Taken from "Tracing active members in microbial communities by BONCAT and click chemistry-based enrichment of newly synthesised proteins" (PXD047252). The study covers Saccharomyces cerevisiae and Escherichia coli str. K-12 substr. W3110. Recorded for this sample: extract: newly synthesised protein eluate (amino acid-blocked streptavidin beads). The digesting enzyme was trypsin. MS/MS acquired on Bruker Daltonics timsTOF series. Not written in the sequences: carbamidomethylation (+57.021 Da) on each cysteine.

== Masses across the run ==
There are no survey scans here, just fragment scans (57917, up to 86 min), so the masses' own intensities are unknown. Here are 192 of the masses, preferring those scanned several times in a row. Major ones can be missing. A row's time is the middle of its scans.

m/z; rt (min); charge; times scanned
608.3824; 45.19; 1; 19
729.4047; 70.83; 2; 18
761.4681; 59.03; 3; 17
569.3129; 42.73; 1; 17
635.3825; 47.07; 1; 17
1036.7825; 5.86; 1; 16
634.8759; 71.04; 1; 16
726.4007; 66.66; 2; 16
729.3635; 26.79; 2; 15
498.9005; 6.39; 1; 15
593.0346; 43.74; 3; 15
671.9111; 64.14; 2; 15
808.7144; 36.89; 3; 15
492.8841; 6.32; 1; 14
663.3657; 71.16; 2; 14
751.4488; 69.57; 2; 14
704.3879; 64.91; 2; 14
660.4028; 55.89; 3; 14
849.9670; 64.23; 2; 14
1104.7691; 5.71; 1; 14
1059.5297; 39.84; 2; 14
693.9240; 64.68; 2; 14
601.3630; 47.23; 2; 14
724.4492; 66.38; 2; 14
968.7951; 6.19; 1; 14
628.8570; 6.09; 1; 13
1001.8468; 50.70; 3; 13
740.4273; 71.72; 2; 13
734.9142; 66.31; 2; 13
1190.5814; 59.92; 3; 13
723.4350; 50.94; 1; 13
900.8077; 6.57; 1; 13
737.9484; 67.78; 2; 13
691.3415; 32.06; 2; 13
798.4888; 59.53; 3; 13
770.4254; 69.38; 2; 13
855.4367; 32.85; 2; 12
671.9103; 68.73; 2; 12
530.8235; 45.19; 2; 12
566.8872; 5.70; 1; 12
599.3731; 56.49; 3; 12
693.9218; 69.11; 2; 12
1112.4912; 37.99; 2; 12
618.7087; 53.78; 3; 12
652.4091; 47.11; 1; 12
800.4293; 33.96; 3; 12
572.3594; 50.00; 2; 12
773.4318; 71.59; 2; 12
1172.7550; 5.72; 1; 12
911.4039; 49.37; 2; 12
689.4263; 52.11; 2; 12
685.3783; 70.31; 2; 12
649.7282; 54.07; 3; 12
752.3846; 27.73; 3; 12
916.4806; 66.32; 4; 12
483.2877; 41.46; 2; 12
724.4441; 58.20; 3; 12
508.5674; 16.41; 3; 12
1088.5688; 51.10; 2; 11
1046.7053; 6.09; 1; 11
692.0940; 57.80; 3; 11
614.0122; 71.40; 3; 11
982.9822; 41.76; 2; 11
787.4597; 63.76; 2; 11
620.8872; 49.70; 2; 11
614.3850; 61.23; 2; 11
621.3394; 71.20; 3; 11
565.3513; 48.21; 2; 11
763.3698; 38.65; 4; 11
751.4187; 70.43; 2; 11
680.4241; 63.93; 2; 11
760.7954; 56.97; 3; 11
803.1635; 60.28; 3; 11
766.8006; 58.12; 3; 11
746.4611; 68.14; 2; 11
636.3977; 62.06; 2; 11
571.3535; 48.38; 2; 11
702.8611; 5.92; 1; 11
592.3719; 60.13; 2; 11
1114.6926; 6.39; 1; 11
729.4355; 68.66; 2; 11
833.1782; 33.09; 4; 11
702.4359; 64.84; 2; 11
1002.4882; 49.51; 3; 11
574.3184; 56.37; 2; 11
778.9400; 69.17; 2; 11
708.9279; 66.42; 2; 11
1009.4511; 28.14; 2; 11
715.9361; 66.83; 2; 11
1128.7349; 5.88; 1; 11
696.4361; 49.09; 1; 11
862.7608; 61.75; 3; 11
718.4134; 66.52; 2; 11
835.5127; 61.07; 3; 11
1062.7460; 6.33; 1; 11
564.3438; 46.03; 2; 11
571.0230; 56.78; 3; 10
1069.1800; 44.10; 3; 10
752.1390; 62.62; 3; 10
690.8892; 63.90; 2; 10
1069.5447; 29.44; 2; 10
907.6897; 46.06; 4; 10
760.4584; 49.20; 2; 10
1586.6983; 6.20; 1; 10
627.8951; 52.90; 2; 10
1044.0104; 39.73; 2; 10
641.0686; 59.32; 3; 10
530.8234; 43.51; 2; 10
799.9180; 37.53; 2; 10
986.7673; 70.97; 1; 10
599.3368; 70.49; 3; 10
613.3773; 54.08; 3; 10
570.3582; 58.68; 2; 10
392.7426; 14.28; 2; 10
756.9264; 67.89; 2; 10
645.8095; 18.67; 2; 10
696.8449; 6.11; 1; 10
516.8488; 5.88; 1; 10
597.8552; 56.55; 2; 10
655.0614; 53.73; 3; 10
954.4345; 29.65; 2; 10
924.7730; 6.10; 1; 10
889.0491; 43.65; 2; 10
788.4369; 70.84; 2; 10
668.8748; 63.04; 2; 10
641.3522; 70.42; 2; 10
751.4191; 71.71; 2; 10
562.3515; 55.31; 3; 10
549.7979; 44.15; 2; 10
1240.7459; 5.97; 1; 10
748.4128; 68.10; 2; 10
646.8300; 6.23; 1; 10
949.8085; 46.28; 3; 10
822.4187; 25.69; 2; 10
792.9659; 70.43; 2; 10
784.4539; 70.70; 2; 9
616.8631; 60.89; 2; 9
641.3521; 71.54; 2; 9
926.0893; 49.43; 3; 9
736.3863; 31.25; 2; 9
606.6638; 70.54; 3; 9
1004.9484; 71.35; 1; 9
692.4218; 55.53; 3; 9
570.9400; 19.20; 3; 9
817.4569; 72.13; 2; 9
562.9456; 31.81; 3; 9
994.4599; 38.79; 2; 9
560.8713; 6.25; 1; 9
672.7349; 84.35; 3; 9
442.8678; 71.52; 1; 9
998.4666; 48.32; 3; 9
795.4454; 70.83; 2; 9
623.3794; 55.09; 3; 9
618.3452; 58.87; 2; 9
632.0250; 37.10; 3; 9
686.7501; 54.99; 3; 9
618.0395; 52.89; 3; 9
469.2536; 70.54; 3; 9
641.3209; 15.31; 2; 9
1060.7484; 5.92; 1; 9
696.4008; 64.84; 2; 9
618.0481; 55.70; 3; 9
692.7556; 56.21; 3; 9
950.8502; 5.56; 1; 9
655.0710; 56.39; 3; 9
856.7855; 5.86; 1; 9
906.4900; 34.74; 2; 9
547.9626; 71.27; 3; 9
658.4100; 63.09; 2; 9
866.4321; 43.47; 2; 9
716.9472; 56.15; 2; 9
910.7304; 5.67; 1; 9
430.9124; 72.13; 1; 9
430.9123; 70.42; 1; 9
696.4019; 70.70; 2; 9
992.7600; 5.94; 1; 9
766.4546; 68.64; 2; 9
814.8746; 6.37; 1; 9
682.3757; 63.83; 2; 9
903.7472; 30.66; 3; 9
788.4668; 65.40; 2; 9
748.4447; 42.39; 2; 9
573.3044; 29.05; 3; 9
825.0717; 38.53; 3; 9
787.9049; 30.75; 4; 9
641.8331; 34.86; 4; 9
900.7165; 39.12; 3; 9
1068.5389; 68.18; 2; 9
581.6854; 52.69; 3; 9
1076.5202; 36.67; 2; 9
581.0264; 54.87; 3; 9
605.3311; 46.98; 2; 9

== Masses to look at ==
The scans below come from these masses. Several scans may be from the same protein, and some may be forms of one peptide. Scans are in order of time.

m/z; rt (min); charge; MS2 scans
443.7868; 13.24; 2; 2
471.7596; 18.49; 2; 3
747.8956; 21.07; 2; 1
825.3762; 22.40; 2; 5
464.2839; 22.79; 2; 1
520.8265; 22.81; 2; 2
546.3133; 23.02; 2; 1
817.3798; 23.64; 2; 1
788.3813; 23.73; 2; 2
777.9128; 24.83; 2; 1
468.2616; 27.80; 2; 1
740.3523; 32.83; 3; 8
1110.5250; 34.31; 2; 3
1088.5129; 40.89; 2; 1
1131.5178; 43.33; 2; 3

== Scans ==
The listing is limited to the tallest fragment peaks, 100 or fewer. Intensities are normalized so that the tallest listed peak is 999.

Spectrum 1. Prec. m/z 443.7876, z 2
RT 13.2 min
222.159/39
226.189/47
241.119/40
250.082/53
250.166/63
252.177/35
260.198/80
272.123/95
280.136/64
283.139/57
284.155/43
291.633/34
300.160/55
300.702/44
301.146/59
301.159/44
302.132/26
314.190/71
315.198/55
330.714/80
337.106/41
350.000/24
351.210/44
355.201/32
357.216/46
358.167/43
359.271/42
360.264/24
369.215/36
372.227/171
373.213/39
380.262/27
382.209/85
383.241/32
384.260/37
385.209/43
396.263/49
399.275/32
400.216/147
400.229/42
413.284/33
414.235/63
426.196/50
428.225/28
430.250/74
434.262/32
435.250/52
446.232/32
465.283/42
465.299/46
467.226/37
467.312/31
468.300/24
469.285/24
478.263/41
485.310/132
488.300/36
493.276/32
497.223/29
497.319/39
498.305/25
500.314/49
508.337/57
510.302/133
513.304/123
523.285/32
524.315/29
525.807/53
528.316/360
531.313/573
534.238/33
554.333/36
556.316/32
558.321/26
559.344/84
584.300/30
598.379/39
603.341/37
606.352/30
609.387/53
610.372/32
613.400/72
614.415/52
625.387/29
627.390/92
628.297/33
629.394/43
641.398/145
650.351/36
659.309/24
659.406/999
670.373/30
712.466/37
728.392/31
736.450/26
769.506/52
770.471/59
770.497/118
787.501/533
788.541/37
Peak identities: 260.198 y_2, 272.123 int(GDV), 314.190 b_6 2+, 359.271 y_3, 385.209 int(GDVL), 396.263 b_4-NH3, 400.216 int(KGDV), 413.284 b_4, 510.302 b_5-H2O, 513.304 y_5-H2O, 528.316 b_5, 531.313 y_5, 627.390 b_6, 641.398 y_6-H2O, 659.406 y_6, 769.506 y_7-H2O, 770.471 y_7-NH3, 787.501 y_7
Shortlist: {"VKKGDVLK": "confident, 99%"}

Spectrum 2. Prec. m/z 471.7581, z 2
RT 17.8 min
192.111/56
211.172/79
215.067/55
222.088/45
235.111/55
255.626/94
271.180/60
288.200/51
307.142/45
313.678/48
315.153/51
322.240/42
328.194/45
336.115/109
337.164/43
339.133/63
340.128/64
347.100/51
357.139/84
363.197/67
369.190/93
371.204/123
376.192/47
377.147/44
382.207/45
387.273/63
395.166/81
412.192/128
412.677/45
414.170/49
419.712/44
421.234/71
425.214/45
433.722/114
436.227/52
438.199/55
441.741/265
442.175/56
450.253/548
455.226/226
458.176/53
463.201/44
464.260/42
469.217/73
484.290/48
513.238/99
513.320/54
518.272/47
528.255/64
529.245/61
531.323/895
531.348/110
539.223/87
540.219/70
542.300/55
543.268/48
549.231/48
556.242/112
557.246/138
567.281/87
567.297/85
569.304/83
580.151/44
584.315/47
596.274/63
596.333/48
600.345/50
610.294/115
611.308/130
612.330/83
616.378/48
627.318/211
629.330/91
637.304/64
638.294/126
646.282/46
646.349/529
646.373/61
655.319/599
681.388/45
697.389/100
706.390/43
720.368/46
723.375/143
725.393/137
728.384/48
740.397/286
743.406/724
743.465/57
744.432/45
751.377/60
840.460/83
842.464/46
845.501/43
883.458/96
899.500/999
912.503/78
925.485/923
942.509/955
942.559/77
Peak identities: 235.111 b_4 2+, 271.180 y_2-NH3, 288.200 y_2, 357.139 int(PDGS), 363.197 y_7-H2O 2+, 376.192 b_7-NH3 2+, 387.273 y_3, 395.166 b_3-NH3, 412.192 b_3, 469.217 b_4, 513.320 y_5-H2O, 528.255 a_5, 531.323 y_5, 539.223 b_5-NH3, 556.242 b_5, 627.318 a_6, 629.330 y_6-NH3, 637.304 b_6-H2O, 638.294 b_6-NH3, 646.349 y_6, 655.319 b_6, 725.393 y_7-H2O, 743.406 y_7, 751.377 b_7-NH3, 942.509 parent
Shortlist: {"(carb)-RPDGSVIR": "probable, 90%"}

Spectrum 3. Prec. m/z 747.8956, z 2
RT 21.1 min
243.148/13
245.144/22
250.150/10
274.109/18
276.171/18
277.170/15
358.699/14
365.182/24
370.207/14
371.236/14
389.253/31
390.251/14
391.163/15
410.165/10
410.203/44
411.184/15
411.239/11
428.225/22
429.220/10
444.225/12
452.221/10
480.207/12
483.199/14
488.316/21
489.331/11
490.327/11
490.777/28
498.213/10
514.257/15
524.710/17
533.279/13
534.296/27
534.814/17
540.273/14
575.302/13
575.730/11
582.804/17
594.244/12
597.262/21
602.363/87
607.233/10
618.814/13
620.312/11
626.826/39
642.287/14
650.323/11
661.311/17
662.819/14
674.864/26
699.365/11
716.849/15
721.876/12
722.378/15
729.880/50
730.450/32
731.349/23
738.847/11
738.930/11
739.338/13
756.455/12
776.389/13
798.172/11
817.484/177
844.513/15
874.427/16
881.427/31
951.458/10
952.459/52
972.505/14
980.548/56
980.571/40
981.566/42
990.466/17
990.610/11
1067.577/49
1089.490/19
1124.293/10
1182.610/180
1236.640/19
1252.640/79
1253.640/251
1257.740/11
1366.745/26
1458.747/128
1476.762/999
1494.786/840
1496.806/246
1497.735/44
Peak identities: 276.171 y_2, 371.236 y_3-H2O, 389.253 y_3, 410.203 b_4-H2O, 411.184 b_4-NH3, 488.316 y_4, 490.777 y_8 2+, 498.213 b_5-NH3, 534.296 y_9 2+, 582.804 y_10-H2O 2+, 602.363 y_5, 618.814 y_11-NH3 2+, 674.864 y_12-H2O 2+, 730.450 y_6, 817.484 y_7, 980.548 y_8, 990.466 b_9-NH3, 1067.577 y_9, 1182.610 y_10, 1236.640 y_11-NH3, 1253.640 y_11, 1366.745 y_12, 1494.786 parent
Shortlist: {"QLADSYSKNVITR": "confident, 99%"}

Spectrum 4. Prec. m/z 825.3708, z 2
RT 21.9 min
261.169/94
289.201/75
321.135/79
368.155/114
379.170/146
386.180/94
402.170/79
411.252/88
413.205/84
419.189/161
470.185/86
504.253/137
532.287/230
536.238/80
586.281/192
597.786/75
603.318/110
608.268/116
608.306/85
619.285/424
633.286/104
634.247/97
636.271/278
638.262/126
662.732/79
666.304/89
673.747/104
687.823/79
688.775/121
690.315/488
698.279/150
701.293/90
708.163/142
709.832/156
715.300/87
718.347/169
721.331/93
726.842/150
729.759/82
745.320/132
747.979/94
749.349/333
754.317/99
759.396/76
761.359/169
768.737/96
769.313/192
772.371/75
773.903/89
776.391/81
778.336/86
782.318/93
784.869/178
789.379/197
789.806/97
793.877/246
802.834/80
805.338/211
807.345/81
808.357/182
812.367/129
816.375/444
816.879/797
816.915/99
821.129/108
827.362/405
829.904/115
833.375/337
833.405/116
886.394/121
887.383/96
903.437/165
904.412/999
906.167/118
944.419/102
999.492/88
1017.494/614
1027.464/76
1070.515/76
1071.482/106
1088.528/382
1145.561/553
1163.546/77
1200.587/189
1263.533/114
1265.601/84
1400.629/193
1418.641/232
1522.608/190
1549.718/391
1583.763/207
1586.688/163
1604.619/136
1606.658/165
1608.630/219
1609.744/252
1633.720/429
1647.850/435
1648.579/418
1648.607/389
Peak identities: 368.155 b_3-H2O, 470.185 b_4-NH3, 504.253 y_5, 619.285 y_6, 634.247 b_5, 687.823 y_13-H2O 2+, 690.315 y_7, 761.359 y_14 2+, 772.371 y_8-NH3, 789.379 y_8, 816.375 parent-H2O 2+, 816.879 parent-NH3 2+, 886.394 y_9-NH3, 903.437 y_9, 999.492 y_10-NH3, 1163.546 y_11
Shortlist: {"QEQTM(ox)LNVADNSGAR": "probable, 90%"}

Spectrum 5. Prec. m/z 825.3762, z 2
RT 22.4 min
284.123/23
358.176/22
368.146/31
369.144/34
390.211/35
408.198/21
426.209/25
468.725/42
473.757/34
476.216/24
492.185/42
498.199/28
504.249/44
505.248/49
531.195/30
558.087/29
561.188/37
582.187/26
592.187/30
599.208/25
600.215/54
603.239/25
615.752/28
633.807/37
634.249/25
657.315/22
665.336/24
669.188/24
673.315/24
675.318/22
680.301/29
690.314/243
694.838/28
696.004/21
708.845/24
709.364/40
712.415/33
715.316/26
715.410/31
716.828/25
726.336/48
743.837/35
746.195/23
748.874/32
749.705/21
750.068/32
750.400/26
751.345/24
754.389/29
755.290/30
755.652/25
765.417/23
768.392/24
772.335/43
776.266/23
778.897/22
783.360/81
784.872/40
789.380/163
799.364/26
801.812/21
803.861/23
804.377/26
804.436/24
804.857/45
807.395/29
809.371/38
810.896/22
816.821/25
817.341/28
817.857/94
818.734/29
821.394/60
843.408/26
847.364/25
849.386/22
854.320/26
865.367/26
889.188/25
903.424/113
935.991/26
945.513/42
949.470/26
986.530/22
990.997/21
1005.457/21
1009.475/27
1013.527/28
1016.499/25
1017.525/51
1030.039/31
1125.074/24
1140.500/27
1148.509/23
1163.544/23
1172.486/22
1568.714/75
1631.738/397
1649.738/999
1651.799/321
The same precursor as scan 4. The peaks in common include that scan's b_5, y_5, y_7, y_8, y_9 and y_11.
Peak identities: 369.144 b_3-NH3, 390.211 y_4, 504.249 y_5, 634.249 b_5, 690.314 y_7, 789.380 y_8, 903.424 y_9, 1016.499 y_10, 1163.544 y_11, 1649.738 parent
Shortlist: {"QEQTM(ox)LNVADNSGAR": "probable, 85%"}

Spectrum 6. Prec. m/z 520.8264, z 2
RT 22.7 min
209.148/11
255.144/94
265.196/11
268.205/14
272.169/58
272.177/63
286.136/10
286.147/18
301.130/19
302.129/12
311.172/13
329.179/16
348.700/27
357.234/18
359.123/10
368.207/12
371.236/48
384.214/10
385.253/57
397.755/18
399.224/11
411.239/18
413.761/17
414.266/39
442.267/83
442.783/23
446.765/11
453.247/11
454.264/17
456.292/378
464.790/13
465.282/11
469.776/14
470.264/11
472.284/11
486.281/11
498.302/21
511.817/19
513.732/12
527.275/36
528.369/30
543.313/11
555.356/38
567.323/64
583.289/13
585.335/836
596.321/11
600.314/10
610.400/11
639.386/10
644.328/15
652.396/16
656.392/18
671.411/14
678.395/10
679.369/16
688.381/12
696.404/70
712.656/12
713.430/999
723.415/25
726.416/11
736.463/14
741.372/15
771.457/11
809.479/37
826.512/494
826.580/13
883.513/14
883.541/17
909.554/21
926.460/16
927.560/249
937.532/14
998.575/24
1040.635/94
Peak identities: 255.144 y_2-NH3, 272.169 y_2, 311.172 int(KEA-H2O), 329.179 int(KEA), 348.700 y_6-NH3 2+, 385.253 y_3, 413.761 y_7 2+, 442.267 int(IKEA), 456.292 y_4, 511.817 parent-H2O 2+, 567.323 y_5-H2O, 585.335 y_5, 656.392 b_6, 696.404 y_6-NH3, 713.430 y_6, 809.479 y_7-NH3, 826.512 y_7, 909.554 y_8-H2O, 927.560 y_8
Shortlist: {"ITIKEAIPR": "confident, 99%"}

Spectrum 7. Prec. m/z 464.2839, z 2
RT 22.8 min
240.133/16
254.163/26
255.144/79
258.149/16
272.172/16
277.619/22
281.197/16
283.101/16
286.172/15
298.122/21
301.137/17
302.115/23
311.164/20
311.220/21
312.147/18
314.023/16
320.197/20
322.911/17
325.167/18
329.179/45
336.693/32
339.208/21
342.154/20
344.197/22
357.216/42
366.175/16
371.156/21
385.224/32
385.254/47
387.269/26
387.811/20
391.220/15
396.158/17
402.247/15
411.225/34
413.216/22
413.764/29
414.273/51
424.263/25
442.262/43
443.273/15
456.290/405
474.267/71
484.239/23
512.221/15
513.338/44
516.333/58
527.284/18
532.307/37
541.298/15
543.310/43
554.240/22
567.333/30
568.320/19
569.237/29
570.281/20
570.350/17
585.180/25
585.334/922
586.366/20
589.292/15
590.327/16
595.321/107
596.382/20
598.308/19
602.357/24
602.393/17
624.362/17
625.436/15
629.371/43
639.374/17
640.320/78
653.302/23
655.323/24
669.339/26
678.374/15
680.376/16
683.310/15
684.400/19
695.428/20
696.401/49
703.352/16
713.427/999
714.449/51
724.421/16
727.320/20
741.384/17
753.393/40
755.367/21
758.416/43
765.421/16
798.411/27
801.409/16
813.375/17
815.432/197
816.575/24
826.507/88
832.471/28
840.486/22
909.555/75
Compared with scan 6, the neutral mass is about 113.09 Da lighter. The peaks in common include that scan's y_2, y_3, y_4, y_5, y_6, y_7 and y_7 2+. Shifted by that mass: scan 6's b_6 to 543.310 (b_5 here).
Peak identities: 255.144 y_2-NH3, 272.172 y_2, 329.179 int(KEA), 357.216 y_6 2+, 385.254 y_3, 411.225 int(EAIP), 413.764 y_7 2+, 442.262 int(IKEA), 456.290 y_4, 543.310 b_5, 585.334 y_5, 639.374 b_6-NH3, 696.401 y_6-NH3, 713.427 y_6, 826.507 y_7
Shortlist: {"TIKEAIPR": "confident, 99%"}

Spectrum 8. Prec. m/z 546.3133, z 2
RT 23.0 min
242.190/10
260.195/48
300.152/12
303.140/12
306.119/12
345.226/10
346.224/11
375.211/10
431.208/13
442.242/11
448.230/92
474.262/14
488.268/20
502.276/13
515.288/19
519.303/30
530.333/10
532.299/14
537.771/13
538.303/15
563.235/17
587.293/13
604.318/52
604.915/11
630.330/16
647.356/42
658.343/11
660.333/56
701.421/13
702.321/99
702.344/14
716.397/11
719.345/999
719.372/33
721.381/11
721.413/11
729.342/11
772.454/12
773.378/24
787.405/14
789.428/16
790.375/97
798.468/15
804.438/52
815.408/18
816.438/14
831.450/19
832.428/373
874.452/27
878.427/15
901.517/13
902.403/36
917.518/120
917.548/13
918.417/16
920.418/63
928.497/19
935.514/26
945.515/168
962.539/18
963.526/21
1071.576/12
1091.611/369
Peak identities: 260.195 y_2, 303.140 b_2-NH3, 431.208 b_4-NH3, 448.230 b_4, 587.293 b_6-NH3, 604.318 b_6, 701.421 y_7, 702.321 b_7-NH3, 719.345 b_7, 772.454 y_8, 804.438 a_8, 815.408 b_8-NH3, 832.428 b_8, 917.518 y_9-H2O, 928.497 b_9-NH3, 935.514 y_9, 945.515 b_9, 1091.611 parent
Shortlist: {"RYAGVGDIIK": "confident, 99%"}

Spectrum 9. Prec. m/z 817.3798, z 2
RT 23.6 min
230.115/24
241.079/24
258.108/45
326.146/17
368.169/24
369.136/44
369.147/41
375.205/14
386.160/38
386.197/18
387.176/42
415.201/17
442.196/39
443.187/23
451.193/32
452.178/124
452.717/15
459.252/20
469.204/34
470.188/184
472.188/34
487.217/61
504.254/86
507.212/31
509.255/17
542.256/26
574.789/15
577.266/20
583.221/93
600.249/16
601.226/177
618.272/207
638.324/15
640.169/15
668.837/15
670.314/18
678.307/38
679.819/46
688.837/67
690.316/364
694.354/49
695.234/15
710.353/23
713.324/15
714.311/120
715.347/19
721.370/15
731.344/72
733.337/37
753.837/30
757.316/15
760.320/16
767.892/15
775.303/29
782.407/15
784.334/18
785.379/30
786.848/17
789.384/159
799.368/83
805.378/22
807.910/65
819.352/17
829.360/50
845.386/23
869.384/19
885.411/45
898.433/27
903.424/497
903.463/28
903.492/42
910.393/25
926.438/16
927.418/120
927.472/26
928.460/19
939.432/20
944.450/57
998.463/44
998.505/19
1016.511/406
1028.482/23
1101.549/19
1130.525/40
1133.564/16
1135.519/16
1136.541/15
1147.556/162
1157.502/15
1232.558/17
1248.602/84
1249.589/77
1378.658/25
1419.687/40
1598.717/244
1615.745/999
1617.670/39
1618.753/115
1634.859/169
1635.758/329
Relative to scan 4, the neutral mass is about 15.98 Da lighter. The peaks in common include scan 4's y_5, y_7, y_8 and y_9. Moved by the same mass: scan 4's y_11 to 1147.556.
Peak identities: 230.115 a_2, 241.079 b_2-NH3, 258.108 b_2, 369.136 b_3-NH3, 386.160 b_3, 386.197 y_8-H2O 2+, 469.204 b_4-H2O, 470.188 b_4-NH3, 487.217 b_4, 504.254 y_5, 600.249 b_5-H2O, 601.226 b_5-NH3, 679.819 y_13-H2O 2+, 688.837 y_13 2+, 690.316 y_7, 713.324 b_6-H2O, 714.311 b_6-NH3, 731.344 b_6, 789.384 y_8, 845.386 b_7, 885.411 y_9-H2O, 903.424 y_9, 926.438 b_8-H2O, 927.418 b_8-NH3, 944.450 b_8, 998.463 b_9-NH3, 998.505 y_10-H2O, 1016.511 y_10, 1130.525 b_10, 1147.556 y_11, 1248.602 y_12
Shortlist: {"QEQTMLNVADNSGAR": "confident, 99%"}

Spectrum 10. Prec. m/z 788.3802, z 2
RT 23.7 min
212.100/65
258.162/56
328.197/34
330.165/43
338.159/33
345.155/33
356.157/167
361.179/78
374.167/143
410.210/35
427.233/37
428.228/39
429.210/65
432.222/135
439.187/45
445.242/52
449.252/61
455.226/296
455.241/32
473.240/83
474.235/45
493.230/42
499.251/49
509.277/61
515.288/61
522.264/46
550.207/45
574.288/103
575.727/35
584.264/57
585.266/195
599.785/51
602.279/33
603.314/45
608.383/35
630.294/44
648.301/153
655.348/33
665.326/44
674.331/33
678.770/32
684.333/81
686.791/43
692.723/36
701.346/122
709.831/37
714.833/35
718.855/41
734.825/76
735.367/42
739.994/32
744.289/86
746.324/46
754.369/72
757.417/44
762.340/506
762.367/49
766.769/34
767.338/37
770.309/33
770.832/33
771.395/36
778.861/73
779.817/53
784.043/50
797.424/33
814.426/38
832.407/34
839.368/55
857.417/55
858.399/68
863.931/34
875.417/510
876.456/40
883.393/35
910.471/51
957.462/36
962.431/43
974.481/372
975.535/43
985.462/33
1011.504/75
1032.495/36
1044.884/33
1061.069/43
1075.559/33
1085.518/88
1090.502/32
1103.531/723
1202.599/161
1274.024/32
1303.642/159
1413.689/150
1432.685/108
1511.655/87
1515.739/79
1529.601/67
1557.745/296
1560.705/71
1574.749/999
Peak identities: 330.165 int(TVE), 356.157 b_4-H2O, 361.179 y_3, 374.167 b_4, 429.210 y_8-H2O 2+, 432.222 y_4, 445.242 a_5, 455.226 b_5-H2O, 473.240 b_5, 584.264 b_6-H2O, 602.279 b_6, 630.294 y_6-H2O, 648.301 y_6, 684.333 b_7-NH3, 701.346 b_7, 762.340 y_7, 814.426 b_8, 857.417 y_8-H2O, 858.399 y_8-NH3, 875.417 y_8, 910.471 b_9-H2O, 957.462 y_9-NH3, 974.481 y_9, 1011.504 b_10-H2O, 1085.518 y_10-H2O, 1103.531 y_10, 1202.599 y_11, 1303.642 y_12, 1413.689 y_13-H2O
Shortlist: {"SGQTVEVLNTDAEGR": "confident, 99%"}

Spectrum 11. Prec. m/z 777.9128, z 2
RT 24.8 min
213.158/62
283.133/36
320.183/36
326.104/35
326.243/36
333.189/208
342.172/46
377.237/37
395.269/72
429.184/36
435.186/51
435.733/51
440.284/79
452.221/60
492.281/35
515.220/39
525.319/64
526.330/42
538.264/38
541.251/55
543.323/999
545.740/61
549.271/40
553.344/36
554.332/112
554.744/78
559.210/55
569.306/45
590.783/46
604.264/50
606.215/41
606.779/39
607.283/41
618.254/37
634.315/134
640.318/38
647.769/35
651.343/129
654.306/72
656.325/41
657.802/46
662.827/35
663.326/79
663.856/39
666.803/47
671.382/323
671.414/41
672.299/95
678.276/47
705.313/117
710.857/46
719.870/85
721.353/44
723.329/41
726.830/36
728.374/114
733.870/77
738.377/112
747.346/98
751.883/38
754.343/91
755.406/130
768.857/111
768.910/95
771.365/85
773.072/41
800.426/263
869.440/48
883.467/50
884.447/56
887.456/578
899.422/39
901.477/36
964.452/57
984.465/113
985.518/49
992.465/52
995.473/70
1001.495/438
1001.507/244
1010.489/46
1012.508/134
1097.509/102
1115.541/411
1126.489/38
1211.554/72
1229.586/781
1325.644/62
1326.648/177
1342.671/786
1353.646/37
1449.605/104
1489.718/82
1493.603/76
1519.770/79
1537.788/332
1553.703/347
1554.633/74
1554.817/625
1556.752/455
Peak identities: 213.158 b_2, 326.243 b_3, 333.189 y_3, 440.284 b_4, 525.319 y_5-H2O, 543.323 y_5, 549.271 y_10-H2O 2+, 554.332 b_5, 606.779 y_11-NH3 2+, 607.283 y_11-NH3 2+ iso1, 651.343 b_6-NH3, 662.827 y_12-H2O 2+, 663.326 y_12-NH3 2+, 671.382 y_6, 719.870 y_13-NH3 2+, 728.374 y_13 2+, 738.377 b_7-NH3, 755.406 b_7, 768.910 parent-H2O 2+, 800.426 y_7, 869.440 y_8-H2O, 884.447 b_8, 887.456 y_8, 984.465 y_9-NH3, 995.473 b_9-NH3, 1001.507 y_9, 1012.508 b_9, 1115.541 y_10, 1229.586 y_11, 1325.644 y_12-NH3, 1342.671 y_12, 1554.817 parent
Shortlist: {"VLLNNNSEQPIGTR": "confident, 99%"}

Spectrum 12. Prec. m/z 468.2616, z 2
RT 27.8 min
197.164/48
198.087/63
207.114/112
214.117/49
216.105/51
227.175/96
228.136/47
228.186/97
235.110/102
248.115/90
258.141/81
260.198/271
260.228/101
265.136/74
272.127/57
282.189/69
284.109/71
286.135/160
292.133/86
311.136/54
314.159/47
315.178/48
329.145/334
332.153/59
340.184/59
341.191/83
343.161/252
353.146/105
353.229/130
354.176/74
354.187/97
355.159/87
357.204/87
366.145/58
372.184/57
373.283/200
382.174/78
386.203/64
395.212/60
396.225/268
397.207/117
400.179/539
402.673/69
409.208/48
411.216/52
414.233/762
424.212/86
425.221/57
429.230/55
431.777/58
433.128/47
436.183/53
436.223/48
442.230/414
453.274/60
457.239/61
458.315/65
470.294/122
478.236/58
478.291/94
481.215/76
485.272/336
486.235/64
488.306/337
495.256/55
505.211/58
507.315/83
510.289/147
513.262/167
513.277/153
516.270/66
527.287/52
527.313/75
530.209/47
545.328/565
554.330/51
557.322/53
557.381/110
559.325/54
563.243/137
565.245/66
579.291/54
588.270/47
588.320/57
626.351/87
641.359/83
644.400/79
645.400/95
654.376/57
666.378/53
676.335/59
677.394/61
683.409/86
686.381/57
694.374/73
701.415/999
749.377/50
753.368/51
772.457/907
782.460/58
Against scan 8, this peptide measures about 156.10 Da lighter. Shared peaks include scan 8's y_2, y_7 and y_8. Moved by the same mass: scan 8's b_4 to 292.133 (b_3 here), b_7 to 563.243 (b_6 here), b_8 to 676.335 (b_7 here).
Peak identities: 207.114 a_2, 214.117 int(GVG), 228.136 int(AGV), 235.110 b_2, 260.198 y_2, 272.127 int(VGD), 292.133 b_3, 329.145 int(GVGD), 373.283 y_3, 470.294 y_4-H2O, 488.306 y_4, 527.313 y_5-H2O, 545.328 y_5, 563.243 b_6, 644.400 y_6, 676.335 b_7, 683.409 y_7-H2O, 701.415 y_7, 772.457 y_8
Shortlist: {"YAGVGDIIK": "confident, 99%"}

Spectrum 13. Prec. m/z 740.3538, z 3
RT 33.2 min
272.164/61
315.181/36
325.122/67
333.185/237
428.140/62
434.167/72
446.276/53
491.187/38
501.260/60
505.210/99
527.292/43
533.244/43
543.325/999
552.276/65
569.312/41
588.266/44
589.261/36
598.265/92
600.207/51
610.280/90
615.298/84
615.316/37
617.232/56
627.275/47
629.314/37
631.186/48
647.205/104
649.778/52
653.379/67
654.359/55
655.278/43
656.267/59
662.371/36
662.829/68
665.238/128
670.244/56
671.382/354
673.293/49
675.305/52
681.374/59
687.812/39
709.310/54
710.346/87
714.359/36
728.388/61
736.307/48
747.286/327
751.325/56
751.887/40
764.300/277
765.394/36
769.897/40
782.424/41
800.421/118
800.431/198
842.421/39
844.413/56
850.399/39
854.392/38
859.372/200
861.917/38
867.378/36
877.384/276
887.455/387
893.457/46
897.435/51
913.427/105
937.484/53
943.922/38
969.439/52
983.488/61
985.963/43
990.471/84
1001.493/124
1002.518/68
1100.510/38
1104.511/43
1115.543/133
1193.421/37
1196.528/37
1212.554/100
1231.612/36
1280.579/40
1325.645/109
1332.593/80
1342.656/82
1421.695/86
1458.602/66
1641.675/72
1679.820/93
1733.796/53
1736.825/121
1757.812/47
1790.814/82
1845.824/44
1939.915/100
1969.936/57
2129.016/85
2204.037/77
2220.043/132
Compared with scan 11, this peptide measures about 664.23 Da heavier. Shared peaks include scan 11's y_5, y_6, y_7, y_8, y_9, y_10, y_12 and y_13 2+. Moved by the same mass: that scan's b_2 to 877.384 (b_8 here), b_3 to 990.471 (b_9 here), b_4 to 1104.511 (b_10 here).
Peak identities: 272.164 y_5 2+, 315.181 y_3-H2O, 333.185 y_3, 434.167 b_4, 446.276 y_4, 501.260 y_9 2+, 505.210 b_5, 543.325 y_5, 615.298 y_11 2+, 653.379 y_6-H2O, 654.359 y_6-NH3, 662.829 y_12-H2O 2+, 665.238 b_6, 671.382 y_6, 728.388 y_13 2+, 736.307 a_7, 747.286 b_7-NH3, 764.300 b_7, 782.424 y_7-H2O, 800.431 y_7, 859.372 b_8-H2O, 877.384 b_8, 887.455 y_8, 893.457 y_16 2+, 983.488 y_9-H2O, 990.471 b_9, 1001.493 y_9, 1104.511 b_10, 1115.543 y_10, 1212.554 y_11-NH3, 1325.645 y_12-NH3, 1332.593 b_12, 1342.656 y_12, 1939.915 y_18-NH3
Shortlist: {"FDGNACVLLNNNSEQPIGTR": "confident, 99%"}

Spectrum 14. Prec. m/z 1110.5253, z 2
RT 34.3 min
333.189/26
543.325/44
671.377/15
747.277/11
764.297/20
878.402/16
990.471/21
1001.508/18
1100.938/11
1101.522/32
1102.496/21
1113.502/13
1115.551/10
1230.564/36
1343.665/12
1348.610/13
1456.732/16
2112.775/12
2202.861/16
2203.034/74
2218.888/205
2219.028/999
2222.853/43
Compared with scan 13, the neutral mass is about 1.00 Da heavier. Recurring here: scan 13's b_7, b_9, y_3, y_5, y_6, y_9 and y_10. Shifted by that mass: scan 13's y_12 to 1343.665.
Peak identities: 333.189 y_3, 543.325 y_5, 671.377 y_6, 747.277 b_7-NH3, 764.297 b_7, 990.471 b_9, 1001.508 y_9, 1101.522 parent-H2O 2+, 1115.551 y_10, 1230.564 y_11, 1343.665 y_12, 1456.732 y_13
Shortlist: {"FDGNACVLLN(deam)NNSEQPIGTR": "likely, 80%", "FDGNACVLLNN(deam)NSEQPIGTR": "unlikely, 5%"}
Too few site-determining ions to place the modification firmly.

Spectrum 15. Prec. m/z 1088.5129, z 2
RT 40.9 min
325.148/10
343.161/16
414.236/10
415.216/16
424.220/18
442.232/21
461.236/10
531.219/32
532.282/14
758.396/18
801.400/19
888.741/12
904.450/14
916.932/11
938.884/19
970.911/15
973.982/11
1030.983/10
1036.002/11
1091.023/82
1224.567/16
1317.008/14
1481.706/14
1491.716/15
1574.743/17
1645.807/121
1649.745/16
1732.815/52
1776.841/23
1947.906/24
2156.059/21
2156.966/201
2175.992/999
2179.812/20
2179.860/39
Peak identities: 461.236 y_4, 531.219 b_5, 532.282 y_5, 1030.983 y_19 2+, 1224.567 y_11, 1645.807 y_15, 1776.841 y_16, 1947.906 y_18
Shortlist: {"DLGNMPPNICNAAYLASQAR": "probable, 90%"}

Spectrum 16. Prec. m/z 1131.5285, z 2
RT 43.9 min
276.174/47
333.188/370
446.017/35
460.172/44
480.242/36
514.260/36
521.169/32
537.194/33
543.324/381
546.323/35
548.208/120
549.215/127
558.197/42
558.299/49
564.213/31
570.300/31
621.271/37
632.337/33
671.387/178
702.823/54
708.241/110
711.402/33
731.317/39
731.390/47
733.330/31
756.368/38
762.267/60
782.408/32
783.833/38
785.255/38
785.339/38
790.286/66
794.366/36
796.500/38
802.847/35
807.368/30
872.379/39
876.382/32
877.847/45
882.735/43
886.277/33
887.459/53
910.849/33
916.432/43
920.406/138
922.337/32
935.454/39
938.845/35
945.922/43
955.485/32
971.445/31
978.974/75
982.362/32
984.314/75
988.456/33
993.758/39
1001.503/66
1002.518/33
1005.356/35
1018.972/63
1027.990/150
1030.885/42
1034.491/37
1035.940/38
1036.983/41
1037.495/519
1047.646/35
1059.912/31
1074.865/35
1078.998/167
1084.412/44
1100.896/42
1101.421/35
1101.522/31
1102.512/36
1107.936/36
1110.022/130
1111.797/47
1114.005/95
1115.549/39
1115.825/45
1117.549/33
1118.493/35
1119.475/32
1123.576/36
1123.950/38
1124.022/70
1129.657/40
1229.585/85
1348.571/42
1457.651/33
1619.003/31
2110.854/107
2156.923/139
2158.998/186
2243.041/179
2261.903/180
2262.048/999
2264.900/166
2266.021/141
Compared with scan 13, the neutral mass is about 43.00 Da heavier. The peaks in common include scan 13's y_3, y_5, y_6, y_8, y_9 and y_10. Moved by the same mass: that scan's b_5 to 548.208, b_6 to 708.241, b_8 to 920.406.
Peak identities: 333.188 y_3, 543.324 y_5, 548.208 b_5, 671.387 y_6, 708.241 b_6, 782.408 y_7-H2O, 790.286 b_7-NH3, 887.459 y_8, 920.406 b_8, 978.974 y_18 2+, 1001.503 y_9, 1027.990 y_19-NH3 2+, 1115.549 y_10, 1229.585 y_11, 2262.048 parent
Shortlist: {"(carb)-FDGNACVLLNNNSEQPIGTR": "probable, 90%"}

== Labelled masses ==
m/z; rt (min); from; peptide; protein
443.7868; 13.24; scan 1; VKKGDVLK; rplN
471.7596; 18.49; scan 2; (carb)-RPDGSVIR; rplN
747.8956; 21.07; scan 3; QLADSYSKNVITR; pepA
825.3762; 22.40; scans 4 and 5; QEQTM(ox)LNVADNSGAR; rplN
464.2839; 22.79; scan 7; TIKEAIPR; rplN
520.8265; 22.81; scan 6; ITIKEAIPR; rplN
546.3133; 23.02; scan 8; RYAGVGDIIK; rplN
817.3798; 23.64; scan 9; QEQTMLNVADNSGAR; rplN
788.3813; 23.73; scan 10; SGQTVEVLNTDAEGR; pepA
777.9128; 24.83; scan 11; VLLNNNSEQPIGTR; rplN
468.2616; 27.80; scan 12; YAGVGDIIK; rplN
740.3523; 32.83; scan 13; FDGNACVLLNNNSEQPIGTR; rplN
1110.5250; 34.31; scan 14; FDGNACVLLN(deam)NNSEQPIGTR (site uncertain); rplN
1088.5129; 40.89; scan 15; DLGNMPPNICNAAYLASQAR; pepA
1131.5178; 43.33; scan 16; (carb)-FDGNACVLLNNNSEQPIGTR; rplN

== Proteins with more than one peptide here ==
- Scans 1, 2, 4, 5, 6, 7, 8, 9, 11, 12, 13, 14 and 16: 9 peptides of Large ribosomal subunit protein uL14 (rplN, P0ADY5). These scans cover residues 3-17, 31-49, 52-59 and 71-98 of its 123 residues.
- Scans 3, 10 and 15: 3 peptides of Cytosol aminopeptidase (pepA, P68768). These scans cover residues 189-221 and 342-356 of its 503 residues.